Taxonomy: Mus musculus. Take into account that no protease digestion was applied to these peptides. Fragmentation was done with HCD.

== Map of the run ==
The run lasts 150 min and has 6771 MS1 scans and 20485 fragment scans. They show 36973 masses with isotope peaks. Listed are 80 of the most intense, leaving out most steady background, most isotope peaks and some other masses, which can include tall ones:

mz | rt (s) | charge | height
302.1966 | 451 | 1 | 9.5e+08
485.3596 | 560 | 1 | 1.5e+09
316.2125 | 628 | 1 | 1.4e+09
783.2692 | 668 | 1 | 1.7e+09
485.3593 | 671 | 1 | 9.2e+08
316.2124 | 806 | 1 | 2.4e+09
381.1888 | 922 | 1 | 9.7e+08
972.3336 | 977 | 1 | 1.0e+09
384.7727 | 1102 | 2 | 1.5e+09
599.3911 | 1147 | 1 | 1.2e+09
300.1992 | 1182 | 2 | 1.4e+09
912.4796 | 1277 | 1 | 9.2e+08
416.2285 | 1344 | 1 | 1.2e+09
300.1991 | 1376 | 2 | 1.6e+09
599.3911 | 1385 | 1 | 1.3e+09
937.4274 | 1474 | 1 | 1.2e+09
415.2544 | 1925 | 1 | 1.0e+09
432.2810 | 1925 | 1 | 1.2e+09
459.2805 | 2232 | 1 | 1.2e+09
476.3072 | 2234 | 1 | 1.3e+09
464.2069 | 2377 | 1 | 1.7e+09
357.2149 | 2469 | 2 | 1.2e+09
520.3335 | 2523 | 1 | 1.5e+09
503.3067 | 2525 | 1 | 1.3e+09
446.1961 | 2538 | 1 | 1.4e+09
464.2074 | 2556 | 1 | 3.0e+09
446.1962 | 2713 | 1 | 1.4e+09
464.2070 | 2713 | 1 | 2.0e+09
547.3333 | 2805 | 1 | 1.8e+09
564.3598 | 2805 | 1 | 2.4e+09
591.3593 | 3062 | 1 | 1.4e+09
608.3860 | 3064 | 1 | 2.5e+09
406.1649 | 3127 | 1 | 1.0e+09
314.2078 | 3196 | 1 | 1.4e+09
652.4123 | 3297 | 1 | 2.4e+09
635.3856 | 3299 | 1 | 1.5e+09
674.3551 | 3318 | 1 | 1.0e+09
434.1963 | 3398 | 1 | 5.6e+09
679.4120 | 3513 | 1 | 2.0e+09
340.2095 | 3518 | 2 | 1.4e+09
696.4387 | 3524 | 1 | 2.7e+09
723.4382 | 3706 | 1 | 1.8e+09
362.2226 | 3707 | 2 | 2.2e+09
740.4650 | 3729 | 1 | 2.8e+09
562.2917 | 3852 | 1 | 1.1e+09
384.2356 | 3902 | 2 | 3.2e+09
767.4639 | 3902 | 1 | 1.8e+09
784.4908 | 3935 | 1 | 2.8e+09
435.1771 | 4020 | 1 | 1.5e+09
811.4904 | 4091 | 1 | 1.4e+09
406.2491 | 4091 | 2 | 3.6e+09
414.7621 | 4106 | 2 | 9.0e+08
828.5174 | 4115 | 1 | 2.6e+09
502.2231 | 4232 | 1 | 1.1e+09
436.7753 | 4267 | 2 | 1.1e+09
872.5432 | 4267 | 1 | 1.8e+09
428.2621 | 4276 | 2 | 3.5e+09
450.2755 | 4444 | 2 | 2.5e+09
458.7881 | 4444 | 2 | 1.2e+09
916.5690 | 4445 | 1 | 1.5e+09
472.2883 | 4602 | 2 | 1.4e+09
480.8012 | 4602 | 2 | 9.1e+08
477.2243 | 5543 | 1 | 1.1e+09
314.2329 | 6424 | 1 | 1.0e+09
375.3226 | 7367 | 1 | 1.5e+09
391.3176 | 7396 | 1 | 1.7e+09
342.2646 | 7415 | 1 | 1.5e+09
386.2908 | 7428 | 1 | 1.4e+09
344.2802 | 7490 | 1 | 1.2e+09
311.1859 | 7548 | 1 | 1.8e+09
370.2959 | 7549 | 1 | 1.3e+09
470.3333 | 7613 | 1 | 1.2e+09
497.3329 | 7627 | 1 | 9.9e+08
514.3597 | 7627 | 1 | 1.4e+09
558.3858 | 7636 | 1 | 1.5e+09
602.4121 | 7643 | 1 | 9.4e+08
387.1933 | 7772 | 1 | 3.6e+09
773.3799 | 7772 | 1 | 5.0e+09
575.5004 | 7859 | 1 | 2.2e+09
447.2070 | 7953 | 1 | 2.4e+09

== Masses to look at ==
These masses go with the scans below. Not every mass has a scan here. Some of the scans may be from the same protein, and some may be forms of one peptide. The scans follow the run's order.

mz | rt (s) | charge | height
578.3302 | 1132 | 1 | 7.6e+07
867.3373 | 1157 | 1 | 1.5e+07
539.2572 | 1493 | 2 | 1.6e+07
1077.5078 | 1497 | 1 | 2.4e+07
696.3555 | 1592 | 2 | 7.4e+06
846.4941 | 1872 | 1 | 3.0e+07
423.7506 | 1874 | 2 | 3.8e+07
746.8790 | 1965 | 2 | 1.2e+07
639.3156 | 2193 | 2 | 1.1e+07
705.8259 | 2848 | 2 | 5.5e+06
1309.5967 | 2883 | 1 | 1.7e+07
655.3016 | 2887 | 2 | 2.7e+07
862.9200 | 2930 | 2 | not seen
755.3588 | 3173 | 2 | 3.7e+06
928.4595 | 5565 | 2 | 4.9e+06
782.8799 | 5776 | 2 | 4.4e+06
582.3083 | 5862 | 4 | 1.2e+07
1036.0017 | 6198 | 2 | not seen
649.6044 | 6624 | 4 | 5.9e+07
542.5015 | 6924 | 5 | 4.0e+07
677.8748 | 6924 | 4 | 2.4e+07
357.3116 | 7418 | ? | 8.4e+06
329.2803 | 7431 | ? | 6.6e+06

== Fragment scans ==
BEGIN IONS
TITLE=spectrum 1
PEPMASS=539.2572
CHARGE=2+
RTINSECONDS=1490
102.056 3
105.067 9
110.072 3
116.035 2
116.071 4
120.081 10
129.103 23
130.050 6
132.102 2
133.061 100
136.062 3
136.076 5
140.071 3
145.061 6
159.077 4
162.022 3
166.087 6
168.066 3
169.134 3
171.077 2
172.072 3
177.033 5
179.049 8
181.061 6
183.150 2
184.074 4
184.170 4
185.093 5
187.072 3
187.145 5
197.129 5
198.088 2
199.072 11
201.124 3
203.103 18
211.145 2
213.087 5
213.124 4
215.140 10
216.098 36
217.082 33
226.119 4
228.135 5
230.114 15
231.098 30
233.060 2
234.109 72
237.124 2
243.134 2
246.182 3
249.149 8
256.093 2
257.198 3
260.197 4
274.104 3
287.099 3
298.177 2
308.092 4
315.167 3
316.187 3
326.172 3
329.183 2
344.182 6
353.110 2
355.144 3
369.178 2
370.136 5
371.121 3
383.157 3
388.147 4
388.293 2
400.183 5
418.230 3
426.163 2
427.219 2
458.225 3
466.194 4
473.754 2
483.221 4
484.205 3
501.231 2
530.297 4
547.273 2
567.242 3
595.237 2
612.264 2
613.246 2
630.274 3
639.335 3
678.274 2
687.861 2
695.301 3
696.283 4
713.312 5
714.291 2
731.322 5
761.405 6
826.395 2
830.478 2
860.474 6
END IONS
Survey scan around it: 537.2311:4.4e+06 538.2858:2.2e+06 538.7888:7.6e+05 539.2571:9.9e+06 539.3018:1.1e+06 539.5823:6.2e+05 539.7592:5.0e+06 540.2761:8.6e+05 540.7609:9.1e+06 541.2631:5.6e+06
Top candidate: TELNGDTITN
Chance of being right: 99%
Also possible: none close
Labelled peaks:
imm(E): 102.056
y1-NH3+: 116.035
y1+: 133.061
int. NG: 172.072
int. TI-CO: 187.145
int. TI-H2O: 197.129
a2+: 203.103
b2-H2O+: 213.087
int. TI: 215.140
y2-H2O+: 216.098
y2-NH3+: 217.082
int. LN: 228.135
b2+: 231.098
y2+: 234.109
int. EL: 243.134
int. GDT-H2O: 256.093
int. GDT: 274.104
int. NGD: 287.099
a3+: 316.187
b3-H2O+: 326.172
y3-H2O+: 329.183
b3+: 344.182
int. NGDT: 388.147
int. LNGD: 400.183
b4+: 458.225
b6-H2O+: 612.264
b6-NH3+: 613.246
b6+: 630.274
b7-H2O+: 713.312
b7-NH3+: 714.291
b7+: 731.322
b8-H2O+: 826.395

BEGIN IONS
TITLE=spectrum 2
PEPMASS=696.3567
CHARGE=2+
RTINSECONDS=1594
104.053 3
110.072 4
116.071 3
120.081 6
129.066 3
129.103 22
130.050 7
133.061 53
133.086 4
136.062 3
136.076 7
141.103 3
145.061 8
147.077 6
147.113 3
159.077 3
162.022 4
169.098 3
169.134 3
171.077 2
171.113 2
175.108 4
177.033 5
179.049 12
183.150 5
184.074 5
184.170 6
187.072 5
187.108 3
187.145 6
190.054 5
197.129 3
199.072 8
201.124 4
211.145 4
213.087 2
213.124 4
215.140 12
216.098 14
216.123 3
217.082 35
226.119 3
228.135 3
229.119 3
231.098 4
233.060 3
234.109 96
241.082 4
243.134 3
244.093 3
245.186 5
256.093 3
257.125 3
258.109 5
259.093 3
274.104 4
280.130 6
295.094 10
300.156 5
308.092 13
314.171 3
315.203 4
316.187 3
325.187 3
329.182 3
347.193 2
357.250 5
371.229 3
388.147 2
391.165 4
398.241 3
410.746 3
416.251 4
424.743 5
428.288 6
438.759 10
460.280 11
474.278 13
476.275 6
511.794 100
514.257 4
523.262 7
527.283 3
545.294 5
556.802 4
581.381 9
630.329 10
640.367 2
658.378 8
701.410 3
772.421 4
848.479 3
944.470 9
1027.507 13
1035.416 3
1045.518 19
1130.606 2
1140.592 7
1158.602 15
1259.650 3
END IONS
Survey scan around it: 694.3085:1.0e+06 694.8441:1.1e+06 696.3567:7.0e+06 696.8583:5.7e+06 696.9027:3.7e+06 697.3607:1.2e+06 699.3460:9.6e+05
Relative to scan 1, the neutral mass is about 314.20 Da heavier. Recurring here: scan 1's y1+ and y2+. Shifted by that mass: scan 1's b2+ to 545.294 (b5+ here), b3+ to 658.378 (b6+ here), b4+ to 772.421 (b7+ here), b6+ to 944.470 (b9+ here), b7+ to 1045.518 (b10+ here).
Top candidate: KSVTELNGDTITN
Chance of being right: 99%
Also possible: none close
Labelled peaks:
y1+: 133.061
int. SV-H2O: 169.098
int. SV: 187.108
int. TI-CO: 187.145
int. TI-H2O: 197.129
int. VT: 201.124
int. TE-H2O: 213.087
int. TI: 215.140
y2-H2O+: 216.098
y2-NH3+: 217.082
int. LN: 228.135
int. TE: 231.098
y2+: 234.109
int. EL: 243.134
int. GDT-H2O: 256.093
int. GDT: 274.104
b3+: 315.203
int. TIT: 316.187
y3-H2O+: 329.182
y3+: 347.193
int. NGDT: 388.147
b4-H2O+: 398.241
b4+: 416.251
b10-H2O++: 514.257
b10++: 523.262
b5-H2O+: 527.283
b5+: 545.294
b12++: 630.329
b6-H2O+: 640.367
b6+: 658.378
b7+: 772.421
b9+: 944.470
b10-H2O+: 1027.507
b10+: 1045.518
a11+: 1130.606
b11-H2O+: 1140.592
b11+: 1158.602
b12+: 1259.650

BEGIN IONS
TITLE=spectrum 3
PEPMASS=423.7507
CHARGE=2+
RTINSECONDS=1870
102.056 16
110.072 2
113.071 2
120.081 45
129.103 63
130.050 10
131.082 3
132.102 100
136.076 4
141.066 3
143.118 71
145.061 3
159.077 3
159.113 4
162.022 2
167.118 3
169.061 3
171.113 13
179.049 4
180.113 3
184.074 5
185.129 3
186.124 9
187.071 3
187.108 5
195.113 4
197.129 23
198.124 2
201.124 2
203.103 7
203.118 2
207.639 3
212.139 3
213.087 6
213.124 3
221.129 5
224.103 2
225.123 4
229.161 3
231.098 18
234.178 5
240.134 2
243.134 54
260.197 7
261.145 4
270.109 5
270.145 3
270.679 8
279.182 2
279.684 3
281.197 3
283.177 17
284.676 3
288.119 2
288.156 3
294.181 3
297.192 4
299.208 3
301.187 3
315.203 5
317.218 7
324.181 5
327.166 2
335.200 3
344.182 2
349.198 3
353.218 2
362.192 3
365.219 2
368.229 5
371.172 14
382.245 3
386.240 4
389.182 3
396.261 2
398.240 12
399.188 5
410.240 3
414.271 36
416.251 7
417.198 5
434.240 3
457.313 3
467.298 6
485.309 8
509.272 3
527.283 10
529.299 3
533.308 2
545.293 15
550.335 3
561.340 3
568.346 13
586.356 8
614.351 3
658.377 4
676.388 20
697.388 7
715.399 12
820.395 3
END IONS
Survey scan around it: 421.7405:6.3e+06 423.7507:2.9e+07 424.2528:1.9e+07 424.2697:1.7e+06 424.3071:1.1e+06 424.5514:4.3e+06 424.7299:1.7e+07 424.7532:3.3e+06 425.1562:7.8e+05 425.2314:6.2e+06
Top candidate: GIKSVTEL
Chance of being right: 99%
Also possible: none close
Labelled peaks:
imm(E): 102.056
y1+: 132.102
a2+: 143.118
b2+: 171.113
y2-H2O+: 243.134
y2+: 261.145
int. SVT-H2O: 270.145
b3-H2O+: 281.197
b6-H2O++: 284.676
int. SVT: 288.156
int. KSV-H2O: 297.192
b3+: 299.208
int. KSV: 315.203
y3-H2O+: 344.182
b7-H2O++: 349.198
y3+: 362.192
b4-H2O+: 368.229
b4+: 386.240
int. KSVT: 416.251
int. SVTE: 417.198
a5+: 457.313
b5-H2O+: 467.298
b5+: 485.309
b6-H2O+: 568.346
b6+: 586.356
y6-H2O+: 658.377
y6+: 676.388
b7-H2O+: 697.388
b7+: 715.399

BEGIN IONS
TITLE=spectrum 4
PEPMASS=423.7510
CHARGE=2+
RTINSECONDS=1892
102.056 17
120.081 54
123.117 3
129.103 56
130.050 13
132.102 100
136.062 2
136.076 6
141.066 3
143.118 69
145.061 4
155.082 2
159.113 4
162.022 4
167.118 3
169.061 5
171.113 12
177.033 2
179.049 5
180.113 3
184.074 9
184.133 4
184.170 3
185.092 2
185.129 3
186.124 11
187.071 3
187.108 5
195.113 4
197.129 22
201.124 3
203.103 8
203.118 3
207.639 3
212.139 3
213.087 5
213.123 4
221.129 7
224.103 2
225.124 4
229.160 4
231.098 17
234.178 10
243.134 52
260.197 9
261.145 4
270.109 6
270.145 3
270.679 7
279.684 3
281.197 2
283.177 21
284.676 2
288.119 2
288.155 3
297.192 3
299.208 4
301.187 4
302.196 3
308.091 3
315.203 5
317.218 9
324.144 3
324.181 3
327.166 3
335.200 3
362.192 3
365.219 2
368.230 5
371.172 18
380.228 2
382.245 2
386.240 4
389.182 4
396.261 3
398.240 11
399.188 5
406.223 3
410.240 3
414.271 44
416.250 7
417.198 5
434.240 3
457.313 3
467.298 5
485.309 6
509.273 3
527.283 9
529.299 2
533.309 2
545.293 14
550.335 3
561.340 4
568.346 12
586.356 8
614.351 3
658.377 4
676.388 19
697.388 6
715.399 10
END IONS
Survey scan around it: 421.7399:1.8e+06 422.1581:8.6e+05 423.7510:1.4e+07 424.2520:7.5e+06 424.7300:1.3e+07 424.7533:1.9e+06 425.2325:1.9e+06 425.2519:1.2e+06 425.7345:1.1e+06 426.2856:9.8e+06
The same precursor as scan 3 and at about the same time. Shared peaks include that scan's b4+, b5+, b6+, b7+, y1+, y2+, y3+ and y6+.
Top candidate: GIKSVTEL
Chance of being right: 99%
Also possible: none close
Labelled peaks:
imm(E): 102.056
y1+: 132.102
a2+: 143.118
b2+: 171.113
y2-H2O+: 243.134
y2+: 261.145
int. SVT-H2O: 270.145
b3-H2O+: 281.197
b6-H2O++: 284.676
int. SVT: 288.155
int. KSV-H2O: 297.192
b3+: 299.208
int. KSV: 315.203
y3+: 362.192
b4-H2O+: 368.230
b4+: 386.240
int. KSVT: 416.250
int. SVTE: 417.198
a5+: 457.313
b5-H2O+: 467.298
b5+: 485.309
b6-H2O+: 568.346
b6+: 586.356
y6-H2O+: 658.377
y6+: 676.388
b7-H2O+: 697.388
b7+: 715.399

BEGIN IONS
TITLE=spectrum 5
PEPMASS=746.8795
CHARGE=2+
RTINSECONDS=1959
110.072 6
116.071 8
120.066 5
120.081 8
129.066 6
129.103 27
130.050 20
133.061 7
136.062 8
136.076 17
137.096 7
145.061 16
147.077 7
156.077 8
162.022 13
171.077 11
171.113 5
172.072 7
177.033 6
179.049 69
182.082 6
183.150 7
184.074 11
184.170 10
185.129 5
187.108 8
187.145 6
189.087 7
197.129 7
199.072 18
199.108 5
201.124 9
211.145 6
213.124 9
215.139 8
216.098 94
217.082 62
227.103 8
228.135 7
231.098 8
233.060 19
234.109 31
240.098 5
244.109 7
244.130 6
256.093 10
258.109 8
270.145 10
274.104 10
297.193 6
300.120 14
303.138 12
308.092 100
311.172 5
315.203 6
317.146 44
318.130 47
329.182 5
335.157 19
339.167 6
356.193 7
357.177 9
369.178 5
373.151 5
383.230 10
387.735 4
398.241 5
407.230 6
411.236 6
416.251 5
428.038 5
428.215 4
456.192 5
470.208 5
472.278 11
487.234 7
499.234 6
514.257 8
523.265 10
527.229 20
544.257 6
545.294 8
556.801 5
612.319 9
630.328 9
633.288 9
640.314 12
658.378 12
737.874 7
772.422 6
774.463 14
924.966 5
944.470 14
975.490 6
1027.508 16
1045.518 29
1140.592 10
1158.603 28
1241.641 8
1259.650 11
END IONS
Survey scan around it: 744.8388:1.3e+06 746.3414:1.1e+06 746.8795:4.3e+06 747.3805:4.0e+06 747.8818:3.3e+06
Compared with scan 2, this peptide measures about 101.05 Da heavier. Recurring here: that scan's b6+, b7+, b9+, b10+, b10++, b11+, b12+ and b12++. Shifted by that mass: scan 2's y1+ to 234.109 (y2+ here), y2+ to 335.157 (y3+ here).
Top candidate: KSVTELNGDTITNT
Chance of being right: 99%
Also possible: none close
Labelled peaks:
y1+: 120.066
b2-NH3+: 199.108
y2-H2O+: 216.098
y2-NH3+: 217.082
y2+: 234.109
int. GDT-H2O: 256.093
int. GDT: 274.104
b3-H2O+: 297.193
int. ITN-H2O: 311.172
b3+: 315.203
y3-H2O+: 317.146
y3-NH3+: 318.130
int. ITN: 329.182
y3+: 335.157
int. ELN-H2O: 339.167
int. ELN: 357.177
b4-H2O+: 398.241
b4+: 416.251
b10-H2O++: 514.257
b10++: 523.265
b5+: 545.294
b12++: 630.328
b6+: 658.378
precursor-H2O++: 737.874
b7+: 772.422
b9+: 944.470
b10-H2O+: 1027.508
b10+: 1045.518
b11-H2O+: 1140.592
b11+: 1158.603
b12-H2O+: 1241.641
b12+: 1259.650

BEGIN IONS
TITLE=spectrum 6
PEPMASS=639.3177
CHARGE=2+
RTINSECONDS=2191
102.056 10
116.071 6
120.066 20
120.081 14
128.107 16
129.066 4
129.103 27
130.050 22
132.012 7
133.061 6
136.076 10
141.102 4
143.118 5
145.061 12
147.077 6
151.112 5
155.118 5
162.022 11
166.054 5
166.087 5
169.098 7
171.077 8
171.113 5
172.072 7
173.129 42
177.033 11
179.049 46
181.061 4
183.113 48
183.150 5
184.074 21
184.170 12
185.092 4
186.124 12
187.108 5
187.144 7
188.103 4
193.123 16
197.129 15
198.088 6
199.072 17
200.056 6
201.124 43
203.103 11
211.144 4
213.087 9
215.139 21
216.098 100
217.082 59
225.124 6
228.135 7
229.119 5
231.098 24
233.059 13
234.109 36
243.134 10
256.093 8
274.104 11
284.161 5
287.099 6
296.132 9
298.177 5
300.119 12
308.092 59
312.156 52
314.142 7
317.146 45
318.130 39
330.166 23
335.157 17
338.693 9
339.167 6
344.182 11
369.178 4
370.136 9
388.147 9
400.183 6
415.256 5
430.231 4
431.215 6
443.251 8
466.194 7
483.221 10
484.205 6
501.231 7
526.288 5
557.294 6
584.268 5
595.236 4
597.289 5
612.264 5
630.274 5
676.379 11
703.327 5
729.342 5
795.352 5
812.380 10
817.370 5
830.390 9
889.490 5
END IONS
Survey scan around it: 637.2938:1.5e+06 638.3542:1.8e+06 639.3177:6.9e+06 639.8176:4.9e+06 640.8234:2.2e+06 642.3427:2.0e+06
Against scan 5, this peptide measures about 215.12 Da lighter. The peaks in common include scan 5's y1+, y2+ and y3+. Moved by the same mass: that scan's b4+ to 201.124 (b2+ here), b5+ to 330.166 (b3+ here), b6+ to 443.251 (b4+ here), b7+ to 557.294 (b5+ here), b9+ to 729.342 (b7+ here).
Top candidate: VTELNGDTITNT
Chance of being right: 99%
Also possible: none close
Labelled peaks:
y1-H2O+: 102.056
y1+: 120.066
int. NG: 172.072
a2+: 173.129
b2-H2O+: 183.113
int. TI-CO: 187.144
int. TI-H2O: 197.129
b2+: 201.124
int. TE-CO: 203.103
int. TE-H2O: 213.087
int. TI: 215.139
y2-H2O+: 216.098
y2-NH3+: 217.082
int. EL-H2O: 225.124
int. LN: 228.135
int. TE: 231.098
y2+: 234.109
int. EL: 243.134
int. GDT-H2O: 256.093
int. GDT: 274.104
int. NGD: 287.099
b3-H2O+: 312.156
y3-H2O+: 317.146
y3-NH3+: 318.130
b3+: 330.166
y3+: 335.157
int. TEL: 344.182
int. NGDT: 388.147
int. LNGD: 400.183
a4+: 415.256
y4-H2O+: 430.231
y4-NH3+: 431.215
b4+: 443.251
b5+: 557.294
b6-NH3+: 597.289
y7-H2O+: 703.327
b7+: 729.342
b8-H2O+: 812.380
y8-H2O+: 817.370
b8+: 830.390

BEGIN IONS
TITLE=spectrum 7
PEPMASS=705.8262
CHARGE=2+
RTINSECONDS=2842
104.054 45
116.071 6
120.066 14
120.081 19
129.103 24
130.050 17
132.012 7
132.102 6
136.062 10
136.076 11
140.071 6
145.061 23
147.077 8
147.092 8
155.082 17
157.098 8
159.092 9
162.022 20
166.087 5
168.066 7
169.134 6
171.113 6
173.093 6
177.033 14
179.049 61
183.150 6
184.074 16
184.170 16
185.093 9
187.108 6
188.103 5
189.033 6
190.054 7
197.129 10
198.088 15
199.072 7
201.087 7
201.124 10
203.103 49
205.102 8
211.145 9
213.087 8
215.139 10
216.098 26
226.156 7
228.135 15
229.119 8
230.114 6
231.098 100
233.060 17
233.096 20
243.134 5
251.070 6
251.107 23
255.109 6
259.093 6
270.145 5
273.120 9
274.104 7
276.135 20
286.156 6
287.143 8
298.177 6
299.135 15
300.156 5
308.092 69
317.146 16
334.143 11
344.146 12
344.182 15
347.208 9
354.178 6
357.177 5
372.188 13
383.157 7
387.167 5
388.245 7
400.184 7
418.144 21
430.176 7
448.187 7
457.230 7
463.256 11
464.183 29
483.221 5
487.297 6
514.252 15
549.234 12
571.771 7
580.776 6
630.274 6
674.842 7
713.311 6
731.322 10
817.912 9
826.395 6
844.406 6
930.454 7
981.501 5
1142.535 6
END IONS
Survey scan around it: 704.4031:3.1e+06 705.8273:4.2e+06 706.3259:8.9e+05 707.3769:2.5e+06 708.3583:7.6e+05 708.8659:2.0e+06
Relative to scan 1, the neutral mass is about 333.14 Da heavier. Shared peaks include that scan's b2+, b3+, b6+ and b7+.
Top candidate: TELNGDTITNTMT
Chance of being right: 99%
Also possible: none close
Labelled peaks:
imm(M): 104.054
y1+: 120.066
a2+: 203.103
b2-H2O+: 213.087
b2+: 231.098
y2-H2O+: 233.096
y2+: 251.107
int. GDT: 274.104
int. TNT-H2O: 299.135
int. TNT: 317.146
y3-H2O+: 334.143
b3+: 344.182
int. ELN: 357.177
int. LNGD: 400.184
y4-H2O+: 448.187
y5-H2O+: 549.234
b6+: 630.274
b7-H2O+: 713.311
b7+: 731.322
b8-H2O+: 826.395
b8+: 844.406
b11-H2O+: 1142.535

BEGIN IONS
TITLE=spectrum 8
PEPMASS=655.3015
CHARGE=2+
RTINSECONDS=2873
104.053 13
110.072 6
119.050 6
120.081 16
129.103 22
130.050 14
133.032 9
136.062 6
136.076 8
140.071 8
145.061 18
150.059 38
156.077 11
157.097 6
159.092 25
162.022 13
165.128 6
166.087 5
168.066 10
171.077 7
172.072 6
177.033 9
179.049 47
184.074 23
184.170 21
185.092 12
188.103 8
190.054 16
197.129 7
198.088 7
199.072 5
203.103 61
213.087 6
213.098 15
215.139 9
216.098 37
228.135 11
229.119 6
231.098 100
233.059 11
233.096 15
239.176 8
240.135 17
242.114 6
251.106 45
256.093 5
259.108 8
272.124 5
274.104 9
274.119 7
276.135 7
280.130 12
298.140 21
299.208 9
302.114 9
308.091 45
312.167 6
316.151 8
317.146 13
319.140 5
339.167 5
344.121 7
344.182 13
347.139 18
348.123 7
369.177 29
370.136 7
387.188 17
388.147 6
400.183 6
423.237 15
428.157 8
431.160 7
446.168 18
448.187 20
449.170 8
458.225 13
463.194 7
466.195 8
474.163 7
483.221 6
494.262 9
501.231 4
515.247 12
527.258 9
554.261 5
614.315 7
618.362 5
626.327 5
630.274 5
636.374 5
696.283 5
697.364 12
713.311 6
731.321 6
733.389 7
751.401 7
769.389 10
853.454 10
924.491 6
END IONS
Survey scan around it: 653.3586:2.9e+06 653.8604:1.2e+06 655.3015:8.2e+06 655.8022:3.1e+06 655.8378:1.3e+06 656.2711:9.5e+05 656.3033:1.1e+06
Against scan 7, this peptide measures about 101.05 Da lighter. The peaks in common include scan 7's b2+, b3+, b6+ and b7+. Moved by the same mass: that scan's y2+ to 150.059 (y1+ here).
Top candidate: TELNGDTITNTM
Chance of being right: 99%
Also possible: none close
Labelled peaks:
imm(M): 104.053
y1+: 150.059
a2+: 203.103
b2-H2O+: 213.087
b2+: 231.098
y2-H2O+: 233.096
y2+: 251.106
int. GDT-H2O: 256.093
int. GDT: 274.104
int. TNT: 317.146
b3+: 344.182
y3-H2O+: 347.139
y3-NH3+: 348.123
int. GDTI: 387.188
int. NGDT: 388.147
int. LNGD: 400.183
y4-H2O+: 448.187
y4-NH3+: 449.170
b4+: 458.225
y4+: 466.195
b5+: 515.247
b6+: 630.274
b7-H2O+: 713.311
b7+: 731.321

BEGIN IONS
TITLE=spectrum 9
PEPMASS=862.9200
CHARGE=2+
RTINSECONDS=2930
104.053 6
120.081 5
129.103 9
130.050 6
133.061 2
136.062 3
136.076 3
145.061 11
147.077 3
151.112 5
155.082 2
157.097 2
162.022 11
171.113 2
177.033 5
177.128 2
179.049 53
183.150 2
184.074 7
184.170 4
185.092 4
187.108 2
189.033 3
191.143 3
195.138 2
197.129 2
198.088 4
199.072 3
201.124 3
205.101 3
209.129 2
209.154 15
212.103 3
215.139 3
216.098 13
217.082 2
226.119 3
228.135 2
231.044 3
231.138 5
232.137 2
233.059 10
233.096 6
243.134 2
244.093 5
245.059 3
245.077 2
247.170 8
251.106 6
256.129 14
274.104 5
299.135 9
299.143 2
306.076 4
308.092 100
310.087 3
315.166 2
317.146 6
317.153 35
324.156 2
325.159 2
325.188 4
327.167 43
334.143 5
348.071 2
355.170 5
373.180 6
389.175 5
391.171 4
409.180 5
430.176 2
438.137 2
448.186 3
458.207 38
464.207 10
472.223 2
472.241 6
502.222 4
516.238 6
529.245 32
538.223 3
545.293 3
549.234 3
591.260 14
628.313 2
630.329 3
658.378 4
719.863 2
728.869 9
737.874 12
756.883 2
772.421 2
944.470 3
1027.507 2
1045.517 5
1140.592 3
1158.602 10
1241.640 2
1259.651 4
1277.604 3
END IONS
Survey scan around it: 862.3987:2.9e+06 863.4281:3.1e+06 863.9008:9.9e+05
Relative to scan 5, this peptide measures about 232.08 Da heavier. Recurring here: scan 5's b5+, b6+, b7+, b9+, b10+, b11+, b12+ and b12++.
Top candidate: KSVTELNGDTITNTMT
Chance of being right: 90%
Also possible: none close
Labelled peaks:
imm(M): 104.053
y2-H2O+: 233.096
y2+: 251.106
y3-H2O+: 334.143
y4-H2O+: 448.186
b5+: 545.293
y5-H2O+: 549.234
b12++: 630.329
b6+: 658.378
b14-H2O++: 728.869
b14++: 737.874
b7+: 772.421
b9+: 944.470
b10-H2O+: 1027.507
b10+: 1045.517
b11-H2O+: 1140.592
b11+: 1158.602
b12-H2O+: 1241.640
b12+: 1259.651

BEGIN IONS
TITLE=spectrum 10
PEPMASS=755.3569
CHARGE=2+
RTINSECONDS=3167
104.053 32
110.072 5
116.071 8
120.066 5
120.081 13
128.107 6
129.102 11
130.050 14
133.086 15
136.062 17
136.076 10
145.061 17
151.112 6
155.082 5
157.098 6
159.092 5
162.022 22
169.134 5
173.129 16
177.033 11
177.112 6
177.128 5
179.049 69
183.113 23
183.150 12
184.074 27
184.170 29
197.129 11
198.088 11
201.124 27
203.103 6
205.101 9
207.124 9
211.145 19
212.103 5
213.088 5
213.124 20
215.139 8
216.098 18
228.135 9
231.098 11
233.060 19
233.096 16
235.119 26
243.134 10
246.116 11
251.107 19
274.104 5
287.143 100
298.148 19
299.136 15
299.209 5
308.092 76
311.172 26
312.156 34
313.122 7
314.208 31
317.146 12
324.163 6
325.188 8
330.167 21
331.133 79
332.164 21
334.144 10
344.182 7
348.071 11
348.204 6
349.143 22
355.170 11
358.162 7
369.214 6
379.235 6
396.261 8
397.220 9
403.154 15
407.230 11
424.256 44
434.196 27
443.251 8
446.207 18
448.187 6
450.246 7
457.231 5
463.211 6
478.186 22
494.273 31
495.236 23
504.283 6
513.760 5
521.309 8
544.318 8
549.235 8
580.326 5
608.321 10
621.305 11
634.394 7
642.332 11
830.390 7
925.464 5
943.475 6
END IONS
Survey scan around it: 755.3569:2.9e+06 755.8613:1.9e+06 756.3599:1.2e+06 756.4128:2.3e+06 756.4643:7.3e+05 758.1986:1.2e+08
Compared with scan 7, this peptide measures about 99.06 Da heavier. Recurring here: scan 7's y1+ and y2+. Shifted by that mass: scan 7's b2+ to 330.167 (b3+ here), b3+ to 443.251 (b4+ here), b7+ to 830.390 (b8+ here), b8+ to 943.475 (b9+ here).
Top candidate: VTELNGDTITNTMT
Chance of being right: 99%
Also possible: none close
Labelled peaks:
imm(M): 104.053
y1+: 120.066
a2+: 173.129
b2-H2O+: 183.113
b2+: 201.124
y2-H2O+: 233.096
y2+: 251.107
b3-H2O+: 312.156
b3+: 330.167
y3-H2O+: 334.144
b4+: 443.251
y4-H2O+: 448.187
y5-H2O+: 549.235
b8+: 830.390
b9-H2O+: 925.464
b9+: 943.475

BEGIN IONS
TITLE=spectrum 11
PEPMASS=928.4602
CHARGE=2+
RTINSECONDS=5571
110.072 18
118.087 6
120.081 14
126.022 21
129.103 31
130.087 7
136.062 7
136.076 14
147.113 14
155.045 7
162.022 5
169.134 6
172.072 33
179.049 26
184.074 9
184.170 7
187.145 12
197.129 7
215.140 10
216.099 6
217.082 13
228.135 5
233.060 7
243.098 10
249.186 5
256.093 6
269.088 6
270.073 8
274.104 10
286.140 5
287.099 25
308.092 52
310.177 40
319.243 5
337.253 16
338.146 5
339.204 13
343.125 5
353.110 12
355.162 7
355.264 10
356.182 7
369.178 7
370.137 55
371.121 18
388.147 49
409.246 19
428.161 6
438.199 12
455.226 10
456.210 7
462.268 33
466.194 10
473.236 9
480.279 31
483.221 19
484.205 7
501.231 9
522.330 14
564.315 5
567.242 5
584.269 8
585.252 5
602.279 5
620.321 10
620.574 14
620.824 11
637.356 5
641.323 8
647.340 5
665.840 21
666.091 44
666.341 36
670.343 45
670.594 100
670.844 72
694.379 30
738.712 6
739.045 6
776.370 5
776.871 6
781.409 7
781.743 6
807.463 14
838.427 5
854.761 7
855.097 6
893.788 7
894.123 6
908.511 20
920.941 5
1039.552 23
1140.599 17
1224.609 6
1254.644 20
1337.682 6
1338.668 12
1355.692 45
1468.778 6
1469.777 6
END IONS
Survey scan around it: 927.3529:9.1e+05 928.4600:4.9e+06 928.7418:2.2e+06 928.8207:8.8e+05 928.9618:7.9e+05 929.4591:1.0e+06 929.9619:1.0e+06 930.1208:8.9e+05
Top candidate: NGDTITNTMTLGDIVYK
Chance of being right: 99%
Also possible: none close
Labelled peaks:
y1-H2O+: 129.103
y1-NH3+: 130.087
imm(Y): 136.076
y1+: 147.113
b2-NH3+: 155.045
b2+: 172.072
int. GDT-H2O: 256.093
b3-H2O+: 269.088
b3-NH3+: 270.073
int. GDT: 274.104
int. LGD: 286.140
b3+: 287.099
y2+: 310.177
b4-H2O+: 370.137
b4-NH3+: 371.121
b4+: 388.147
y3+: 409.246
a5+: 473.236
b5-H2O+: 483.221
b5-NH3+: 484.205
b5+: 501.231
y4+: 522.330
b6-H2O+: 584.269
b6-NH3+: 585.252
b6+: 602.279
y5+: 637.356
y6+: 694.379
y7+: 807.463
y8+: 908.511
y9+: 1039.552
y10+: 1140.599
y11+: 1254.644
y12-H2O+: 1337.682
y12-NH3+: 1338.668
y12+: 1355.692
y13+: 1468.778
y13+ 13C: 1469.777

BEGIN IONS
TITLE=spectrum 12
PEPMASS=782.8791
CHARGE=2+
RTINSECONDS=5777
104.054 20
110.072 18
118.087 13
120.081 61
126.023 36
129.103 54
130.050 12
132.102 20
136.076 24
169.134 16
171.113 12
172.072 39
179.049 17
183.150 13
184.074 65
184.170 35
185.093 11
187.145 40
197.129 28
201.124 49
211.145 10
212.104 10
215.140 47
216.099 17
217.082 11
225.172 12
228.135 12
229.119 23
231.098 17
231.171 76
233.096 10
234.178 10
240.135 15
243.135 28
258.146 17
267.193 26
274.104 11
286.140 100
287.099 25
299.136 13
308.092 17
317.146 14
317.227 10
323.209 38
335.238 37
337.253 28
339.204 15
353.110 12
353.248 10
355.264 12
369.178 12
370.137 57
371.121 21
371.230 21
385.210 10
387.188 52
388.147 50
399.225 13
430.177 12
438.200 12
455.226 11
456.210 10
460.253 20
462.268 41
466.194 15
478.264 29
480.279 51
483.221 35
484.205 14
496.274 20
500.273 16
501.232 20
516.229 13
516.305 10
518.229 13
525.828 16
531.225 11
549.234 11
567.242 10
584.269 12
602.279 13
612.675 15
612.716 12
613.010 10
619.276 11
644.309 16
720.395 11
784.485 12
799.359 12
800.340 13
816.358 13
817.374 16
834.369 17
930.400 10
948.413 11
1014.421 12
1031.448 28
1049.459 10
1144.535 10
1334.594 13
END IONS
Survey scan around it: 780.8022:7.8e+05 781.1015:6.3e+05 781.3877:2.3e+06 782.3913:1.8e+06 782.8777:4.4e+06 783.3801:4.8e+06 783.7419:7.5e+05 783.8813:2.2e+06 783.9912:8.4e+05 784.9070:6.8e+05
Relative to scan 11, this peptide measures about 291.16 Da lighter. Shared peaks include scan 11's b2+, b3+, b4+, b5+ and b6+. Moved by the same mass: that scan's y3+ to 118.087 (y1+ here), y4+ to 231.171 (y2+ here), y7+ to 516.305 (y5+ here).
Top candidate: NGDTITNTMTLGDIV
Chance of being right: 99%
Also possible: none close
Labelled peaks:
imm(M): 104.054
y1+: 118.087
b2+: 172.072
y2+: 231.171
int. GDT: 274.104
int. LGD: 286.140
b3+: 287.099
int. TNT-H2O: 299.136
int. TNT: 317.146
b4-H2O+: 370.137
b4-NH3+: 371.121
y4-H2O+: 385.210
int. GDTI: 387.188
b4+: 388.147
int. LGDI: 399.225
b5-H2O+: 483.221
b5-NH3+: 484.205
b5+: 501.232
y5+: 516.305
b6-H2O+: 584.269
b6+: 602.279
b8-H2O+: 799.359
b8-NH3+: 800.340
b8+: 817.374
b9-H2O+: 930.400
b9+: 948.413
b10-H2O+: 1031.448
b10+: 1049.459
b11-H2O+: 1144.535
b13+: 1334.594

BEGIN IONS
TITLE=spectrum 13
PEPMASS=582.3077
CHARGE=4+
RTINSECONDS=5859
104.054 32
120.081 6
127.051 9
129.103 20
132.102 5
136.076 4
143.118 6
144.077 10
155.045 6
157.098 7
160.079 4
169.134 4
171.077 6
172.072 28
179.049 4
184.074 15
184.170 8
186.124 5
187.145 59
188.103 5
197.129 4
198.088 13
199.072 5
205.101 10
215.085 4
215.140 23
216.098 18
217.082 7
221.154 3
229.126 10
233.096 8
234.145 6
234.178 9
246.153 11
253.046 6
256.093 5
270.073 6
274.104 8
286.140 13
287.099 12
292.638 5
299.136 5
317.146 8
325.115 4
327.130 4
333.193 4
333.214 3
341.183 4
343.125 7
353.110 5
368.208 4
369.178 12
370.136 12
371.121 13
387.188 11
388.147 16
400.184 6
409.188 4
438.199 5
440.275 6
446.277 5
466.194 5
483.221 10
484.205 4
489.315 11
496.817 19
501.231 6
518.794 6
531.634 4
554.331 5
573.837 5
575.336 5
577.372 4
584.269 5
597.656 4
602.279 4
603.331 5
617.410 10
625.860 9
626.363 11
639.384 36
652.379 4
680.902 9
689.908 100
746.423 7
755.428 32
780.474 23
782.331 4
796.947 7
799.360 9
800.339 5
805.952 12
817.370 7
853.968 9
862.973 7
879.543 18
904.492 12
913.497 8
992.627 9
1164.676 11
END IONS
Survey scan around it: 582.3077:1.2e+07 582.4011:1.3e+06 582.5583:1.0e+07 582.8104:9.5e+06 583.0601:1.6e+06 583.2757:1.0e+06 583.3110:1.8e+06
Relative to scan 11, this peptide measures about 470.30 Da heavier. Shared peaks include that scan's b2+, b3+, b4+, b5+ and b6+. Moved by the same mass: that scan's y1+ to 617.410 (y5+ here), y2+ to 780.474 (y6+ here), y3+ to 879.543 (y7+ here), y4+ to 992.627 (y8+ here), y6+ to 1164.676 (y10+ here).
Top candidate: NGDTITNTMTLGDIVYKRVSK
Chance of being right: 99%
Also possible: none close
Labelled peaks:
imm(M): 104.054
y1-H2O+: 129.103
imm(Y): 136.076
a2+: 144.077
b2-NH3+: 155.045
b2+: 172.072
int. TI-CO: 187.145
int. TN-CO: 188.103
int. TI-H2O: 197.129
int. TN-H2O: 198.088
int. DT-H2O: 199.072
int. TM-CO: 205.101
int. TM-H2O: 215.085
int. TI: 215.140
int. TN: 216.098
int. DT: 217.082
int. TM: 233.096
y2+: 234.145
int. GDT-H2O: 256.093
b3-NH3+: 270.073
int. GDT: 274.104
int. LGD: 286.140
b3+: 287.099
int. TNT-H2O: 299.136
int. TNT: 317.146
y3+: 333.214
b4-H2O+: 370.136
b4-NH3+: 371.121
int. GDTI: 387.188
b4+: 388.147
y7++: 440.275
b5-H2O+: 483.221
b5-NH3+: 484.205
y4+: 489.315
y8++: 496.817
b5+: 501.231
y9++: 554.331
y10-H2O++: 573.837
b6-H2O+: 584.269
b6+: 602.279
y5+: 617.410
y11++: 639.384
y12-H2O++: 680.902
y12++: 689.908
y13-H2O++: 746.423
y13++: 755.428
y6+: 780.474
y14-H2O++: 796.947
b8-H2O+: 799.360
b8-NH3+: 800.339
y14++: 805.952
b8+: 817.370
y15-H2O++: 853.968
y15++: 862.973
y7+: 879.543
y16-H2O++: 904.492
y16++: 913.497
y8+: 992.627
y10+: 1164.676

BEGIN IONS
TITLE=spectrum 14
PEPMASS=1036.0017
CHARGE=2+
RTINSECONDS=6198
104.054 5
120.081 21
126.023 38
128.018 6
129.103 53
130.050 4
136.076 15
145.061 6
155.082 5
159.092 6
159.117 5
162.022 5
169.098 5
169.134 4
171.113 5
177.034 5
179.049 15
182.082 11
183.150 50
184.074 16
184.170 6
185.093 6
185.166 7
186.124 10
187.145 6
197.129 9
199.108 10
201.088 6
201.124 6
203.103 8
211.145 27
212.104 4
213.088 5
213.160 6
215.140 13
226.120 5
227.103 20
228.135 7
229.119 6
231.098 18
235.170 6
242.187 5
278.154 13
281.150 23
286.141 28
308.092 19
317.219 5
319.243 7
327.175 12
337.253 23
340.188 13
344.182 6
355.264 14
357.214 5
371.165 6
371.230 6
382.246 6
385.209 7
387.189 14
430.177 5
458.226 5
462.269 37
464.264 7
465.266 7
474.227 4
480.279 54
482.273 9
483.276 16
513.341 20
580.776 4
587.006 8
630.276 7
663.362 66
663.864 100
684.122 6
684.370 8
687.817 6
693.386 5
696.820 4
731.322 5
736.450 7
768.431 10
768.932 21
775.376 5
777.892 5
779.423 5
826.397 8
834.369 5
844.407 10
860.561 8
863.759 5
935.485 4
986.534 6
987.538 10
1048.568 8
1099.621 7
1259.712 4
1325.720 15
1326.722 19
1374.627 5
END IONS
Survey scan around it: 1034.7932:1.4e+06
Against scan 7, this peptide measures about 660.35 Da heavier. Shared peaks include that scan's b2+, b3+, b6+, b7+ and b8+.
Top candidate: TELNGDTITNTMTLGDIVY
Chance of being right: 90%
Also possible: none close
Labelled peaks:
imm(M): 104.054
imm(Y): 136.076
y1+: 182.082
a2+: 203.103
b2-H2O+: 213.088
b2+: 231.098
y2+: 281.150
b3+: 344.182
b4+: 458.226
b6+: 630.276
b7+: 731.322
b8-H2O+: 826.397
b8+: 844.407
b13-H2O+: 1374.627

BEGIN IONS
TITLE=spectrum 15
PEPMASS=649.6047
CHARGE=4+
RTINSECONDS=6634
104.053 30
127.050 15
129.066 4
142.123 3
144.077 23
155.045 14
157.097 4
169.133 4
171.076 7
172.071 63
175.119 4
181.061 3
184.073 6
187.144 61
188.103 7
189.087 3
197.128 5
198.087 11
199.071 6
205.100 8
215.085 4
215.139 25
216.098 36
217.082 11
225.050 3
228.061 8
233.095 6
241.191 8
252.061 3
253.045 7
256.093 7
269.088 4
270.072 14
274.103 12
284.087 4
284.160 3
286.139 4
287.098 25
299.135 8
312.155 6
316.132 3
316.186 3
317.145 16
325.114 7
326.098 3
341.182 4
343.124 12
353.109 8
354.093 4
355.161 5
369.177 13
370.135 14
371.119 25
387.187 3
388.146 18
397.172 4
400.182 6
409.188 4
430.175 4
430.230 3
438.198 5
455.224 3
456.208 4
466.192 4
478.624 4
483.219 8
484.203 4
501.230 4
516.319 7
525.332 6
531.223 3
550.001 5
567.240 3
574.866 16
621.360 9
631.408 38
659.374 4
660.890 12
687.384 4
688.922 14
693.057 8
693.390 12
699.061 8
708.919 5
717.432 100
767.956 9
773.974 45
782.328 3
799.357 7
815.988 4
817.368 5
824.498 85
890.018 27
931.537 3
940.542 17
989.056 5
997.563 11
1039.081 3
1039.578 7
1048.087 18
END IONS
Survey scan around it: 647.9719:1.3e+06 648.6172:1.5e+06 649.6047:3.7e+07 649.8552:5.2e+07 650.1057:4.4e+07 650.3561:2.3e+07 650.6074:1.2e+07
Relative to scan 13, this peptide measures about 269.19 Da heavier. Recurring here: that scan's b2+, b3+, b4+, b5+ and b8+. Moved by the same mass, divided by the ion's charge: that scan's y7++ to 574.866 (y9++ here), y8++ to 631.408 (y10++ here), y9++ to 688.922 (y11++ here), y11++ to 773.974 (y13++ here), y12++ to 824.498 (y14++ here).
Top candidate: NGDTITNTMTLGDIVYKRVSKRI
Chance of being right: 99%
Also possible: none close
Labelled peaks:
imm(M): 104.053
a2+: 144.077
b2-NH3+: 155.045
b2+: 172.071
int. TI-CO: 187.144
int. TN-CO: 188.103
int. DT-CO: 189.087
int. TI-H2O: 197.128
int. TN-H2O: 198.087
int. DT-H2O: 199.071
int. TM-CO: 205.100
int. TM-H2O: 215.085
int. TI: 215.139
int. TN: 216.098
int. DT: 217.082
int. TM: 233.095
int. GDT-H2O: 256.093
b3-H2O+: 269.088
b3-NH3+: 270.072
int. GDT: 274.103
int. LGD: 286.139
b3+: 287.098
int. TNT-H2O: 299.135
int. TIT: 316.186
int. TNT: 317.145
b4-H2O+: 370.135
b4-NH3+: 371.119
int. GDTI: 387.187
b4+: 388.146
int. TITN: 430.230
y12+++: 478.624
b5-H2O+: 483.219
b5-NH3+: 484.203
b5+: 501.230
y13+++: 516.319
y8++: 525.332
y14+++: 550.001
y9++: 574.866
y10++: 631.408
y11++: 688.922
y18+++: 699.061
y12-NH3++: 708.919
y12++: 717.432
y13++: 773.974
b8-H2O+: 799.357
y14-NH3++: 815.988
b8+: 817.368
y14++: 824.498
y15++: 890.018
y16-H2O++: 931.537
y16++: 940.542
y17-NH3++: 989.056
y17++: 997.563
y18-H2O++: 1039.081
y18-NH3++: 1039.578
y18++: 1048.087

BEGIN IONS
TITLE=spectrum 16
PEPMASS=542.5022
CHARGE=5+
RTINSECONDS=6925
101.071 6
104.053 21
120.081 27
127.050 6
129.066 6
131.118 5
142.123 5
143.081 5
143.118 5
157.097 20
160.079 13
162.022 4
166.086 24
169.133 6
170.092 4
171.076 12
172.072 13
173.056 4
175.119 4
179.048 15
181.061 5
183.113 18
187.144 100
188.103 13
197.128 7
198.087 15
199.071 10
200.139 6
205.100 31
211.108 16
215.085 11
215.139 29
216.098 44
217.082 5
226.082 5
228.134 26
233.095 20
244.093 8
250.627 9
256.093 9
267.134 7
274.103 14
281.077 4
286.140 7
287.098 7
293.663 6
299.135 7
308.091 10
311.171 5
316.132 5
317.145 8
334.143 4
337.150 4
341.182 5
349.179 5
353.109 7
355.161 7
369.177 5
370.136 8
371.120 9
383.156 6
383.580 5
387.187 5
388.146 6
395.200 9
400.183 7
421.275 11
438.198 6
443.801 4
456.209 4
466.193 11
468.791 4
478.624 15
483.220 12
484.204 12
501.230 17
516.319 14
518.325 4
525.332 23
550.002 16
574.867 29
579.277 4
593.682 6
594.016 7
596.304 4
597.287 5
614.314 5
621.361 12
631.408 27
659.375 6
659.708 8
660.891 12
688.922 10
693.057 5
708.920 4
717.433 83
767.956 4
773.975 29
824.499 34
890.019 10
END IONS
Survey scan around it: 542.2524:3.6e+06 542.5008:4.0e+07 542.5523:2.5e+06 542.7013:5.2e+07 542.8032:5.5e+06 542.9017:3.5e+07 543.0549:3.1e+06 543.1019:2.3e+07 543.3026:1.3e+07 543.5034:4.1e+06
Relative to scan 15, this peptide measures about 113.08 Da heavier. Shared peaks include that scan's y11++, y12++, y12+++, y13++, y13+++, y14++, y14+++ and y15++. Shifted by that mass: scan 15's b3+ to 400.183 (b4+ here), b4+ to 501.230 (b5+ here), b5+ to 614.314 (b6+ here).
Top candidate: LNGDTITNTMTLGDIVYKRVSKRI
Chance of being right: 99%
Also possible: none close
Labelled peaks:
imm(M): 104.053
a2+: 200.139
b2-NH3+: 211.108
b2+: 228.134
int. GDT-H2O: 256.093
int. GDT: 274.103
int. LGD: 286.140
int. NGD: 287.098
int. TNT-H2O: 299.135
int. TMT-H2O: 316.132
int. TNT: 317.145
int. TMT: 334.143
b4-NH3+: 383.156
y9+++: 383.580
int. GDTI: 387.187
int. NGDT: 388.146
b4+: 400.183
y10+++: 421.275
y7++: 443.801
y12+++: 478.624
b5-H2O+: 483.220
b5-NH3+: 484.204
b5+: 501.230
y13+++: 516.319
y8++: 525.332
y14+++: 550.002
y9++: 574.867
y15+++: 593.682
y15+++ 13C: 594.016
b6-H2O+: 596.304
b6-NH3+: 597.287
b6+: 614.314
y10++: 631.408
y11++: 688.922
y12-NH3++: 708.920
y12++: 717.433
y13++: 773.975
y14++: 824.499
y15++: 890.019

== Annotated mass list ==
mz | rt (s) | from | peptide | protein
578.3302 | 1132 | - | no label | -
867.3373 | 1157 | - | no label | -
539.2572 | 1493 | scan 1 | TELNGDTITN | Fabp1
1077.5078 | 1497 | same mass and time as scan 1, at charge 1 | TELNGDTITN | Fabp1
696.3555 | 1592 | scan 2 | KSVTELNGDTITN | Fabp1
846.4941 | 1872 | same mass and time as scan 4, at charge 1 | GIKSVTEL | Fabp1
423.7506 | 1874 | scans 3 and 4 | GIKSVTEL | Fabp1
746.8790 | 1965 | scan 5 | KSVTELNGDTITNT | Fabp1
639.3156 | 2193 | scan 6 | VTELNGDTITNT | Fabp1
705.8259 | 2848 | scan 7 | TELNGDTITNTMT | Fabp1
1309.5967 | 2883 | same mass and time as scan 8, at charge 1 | TELNGDTITNTM | Fabp1
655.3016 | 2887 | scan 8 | TELNGDTITNTM | Fabp1
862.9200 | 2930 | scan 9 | KSVTELNGDTITNTMT | Fabp1
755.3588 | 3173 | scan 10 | VTELNGDTITNTMT | Fabp1
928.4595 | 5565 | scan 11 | NGDTITNTMTLGDIVYK | Fabp1
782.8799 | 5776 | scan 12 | NGDTITNTMTLGDIV | Fabp1
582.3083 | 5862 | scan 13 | NGDTITNTMTLGDIVYKRVSK | Fabp1
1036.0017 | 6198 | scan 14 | TELNGDTITNTMTLGDIVY | Fabp1
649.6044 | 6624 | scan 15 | NGDTITNTMTLGDIVYKRVSKRI | Fabp1
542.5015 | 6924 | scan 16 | LNGDTITNTMTLGDIVYKRVSKRI | Fabp1
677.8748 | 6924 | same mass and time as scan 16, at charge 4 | LNGDTITNTMTLGDIVYKRVSKRI | Fabp1
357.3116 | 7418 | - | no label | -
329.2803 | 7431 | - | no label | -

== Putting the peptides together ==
- Scans 1, 2, 3, 4, 5, 6, 7, 8, 9, 10, 11, 12, 13, 14, 15 and 16: 15 peptides of Fatty acid-binding protein, liver (Fabp1, P12710). These scans cover residues 97-127 of its 127 residues.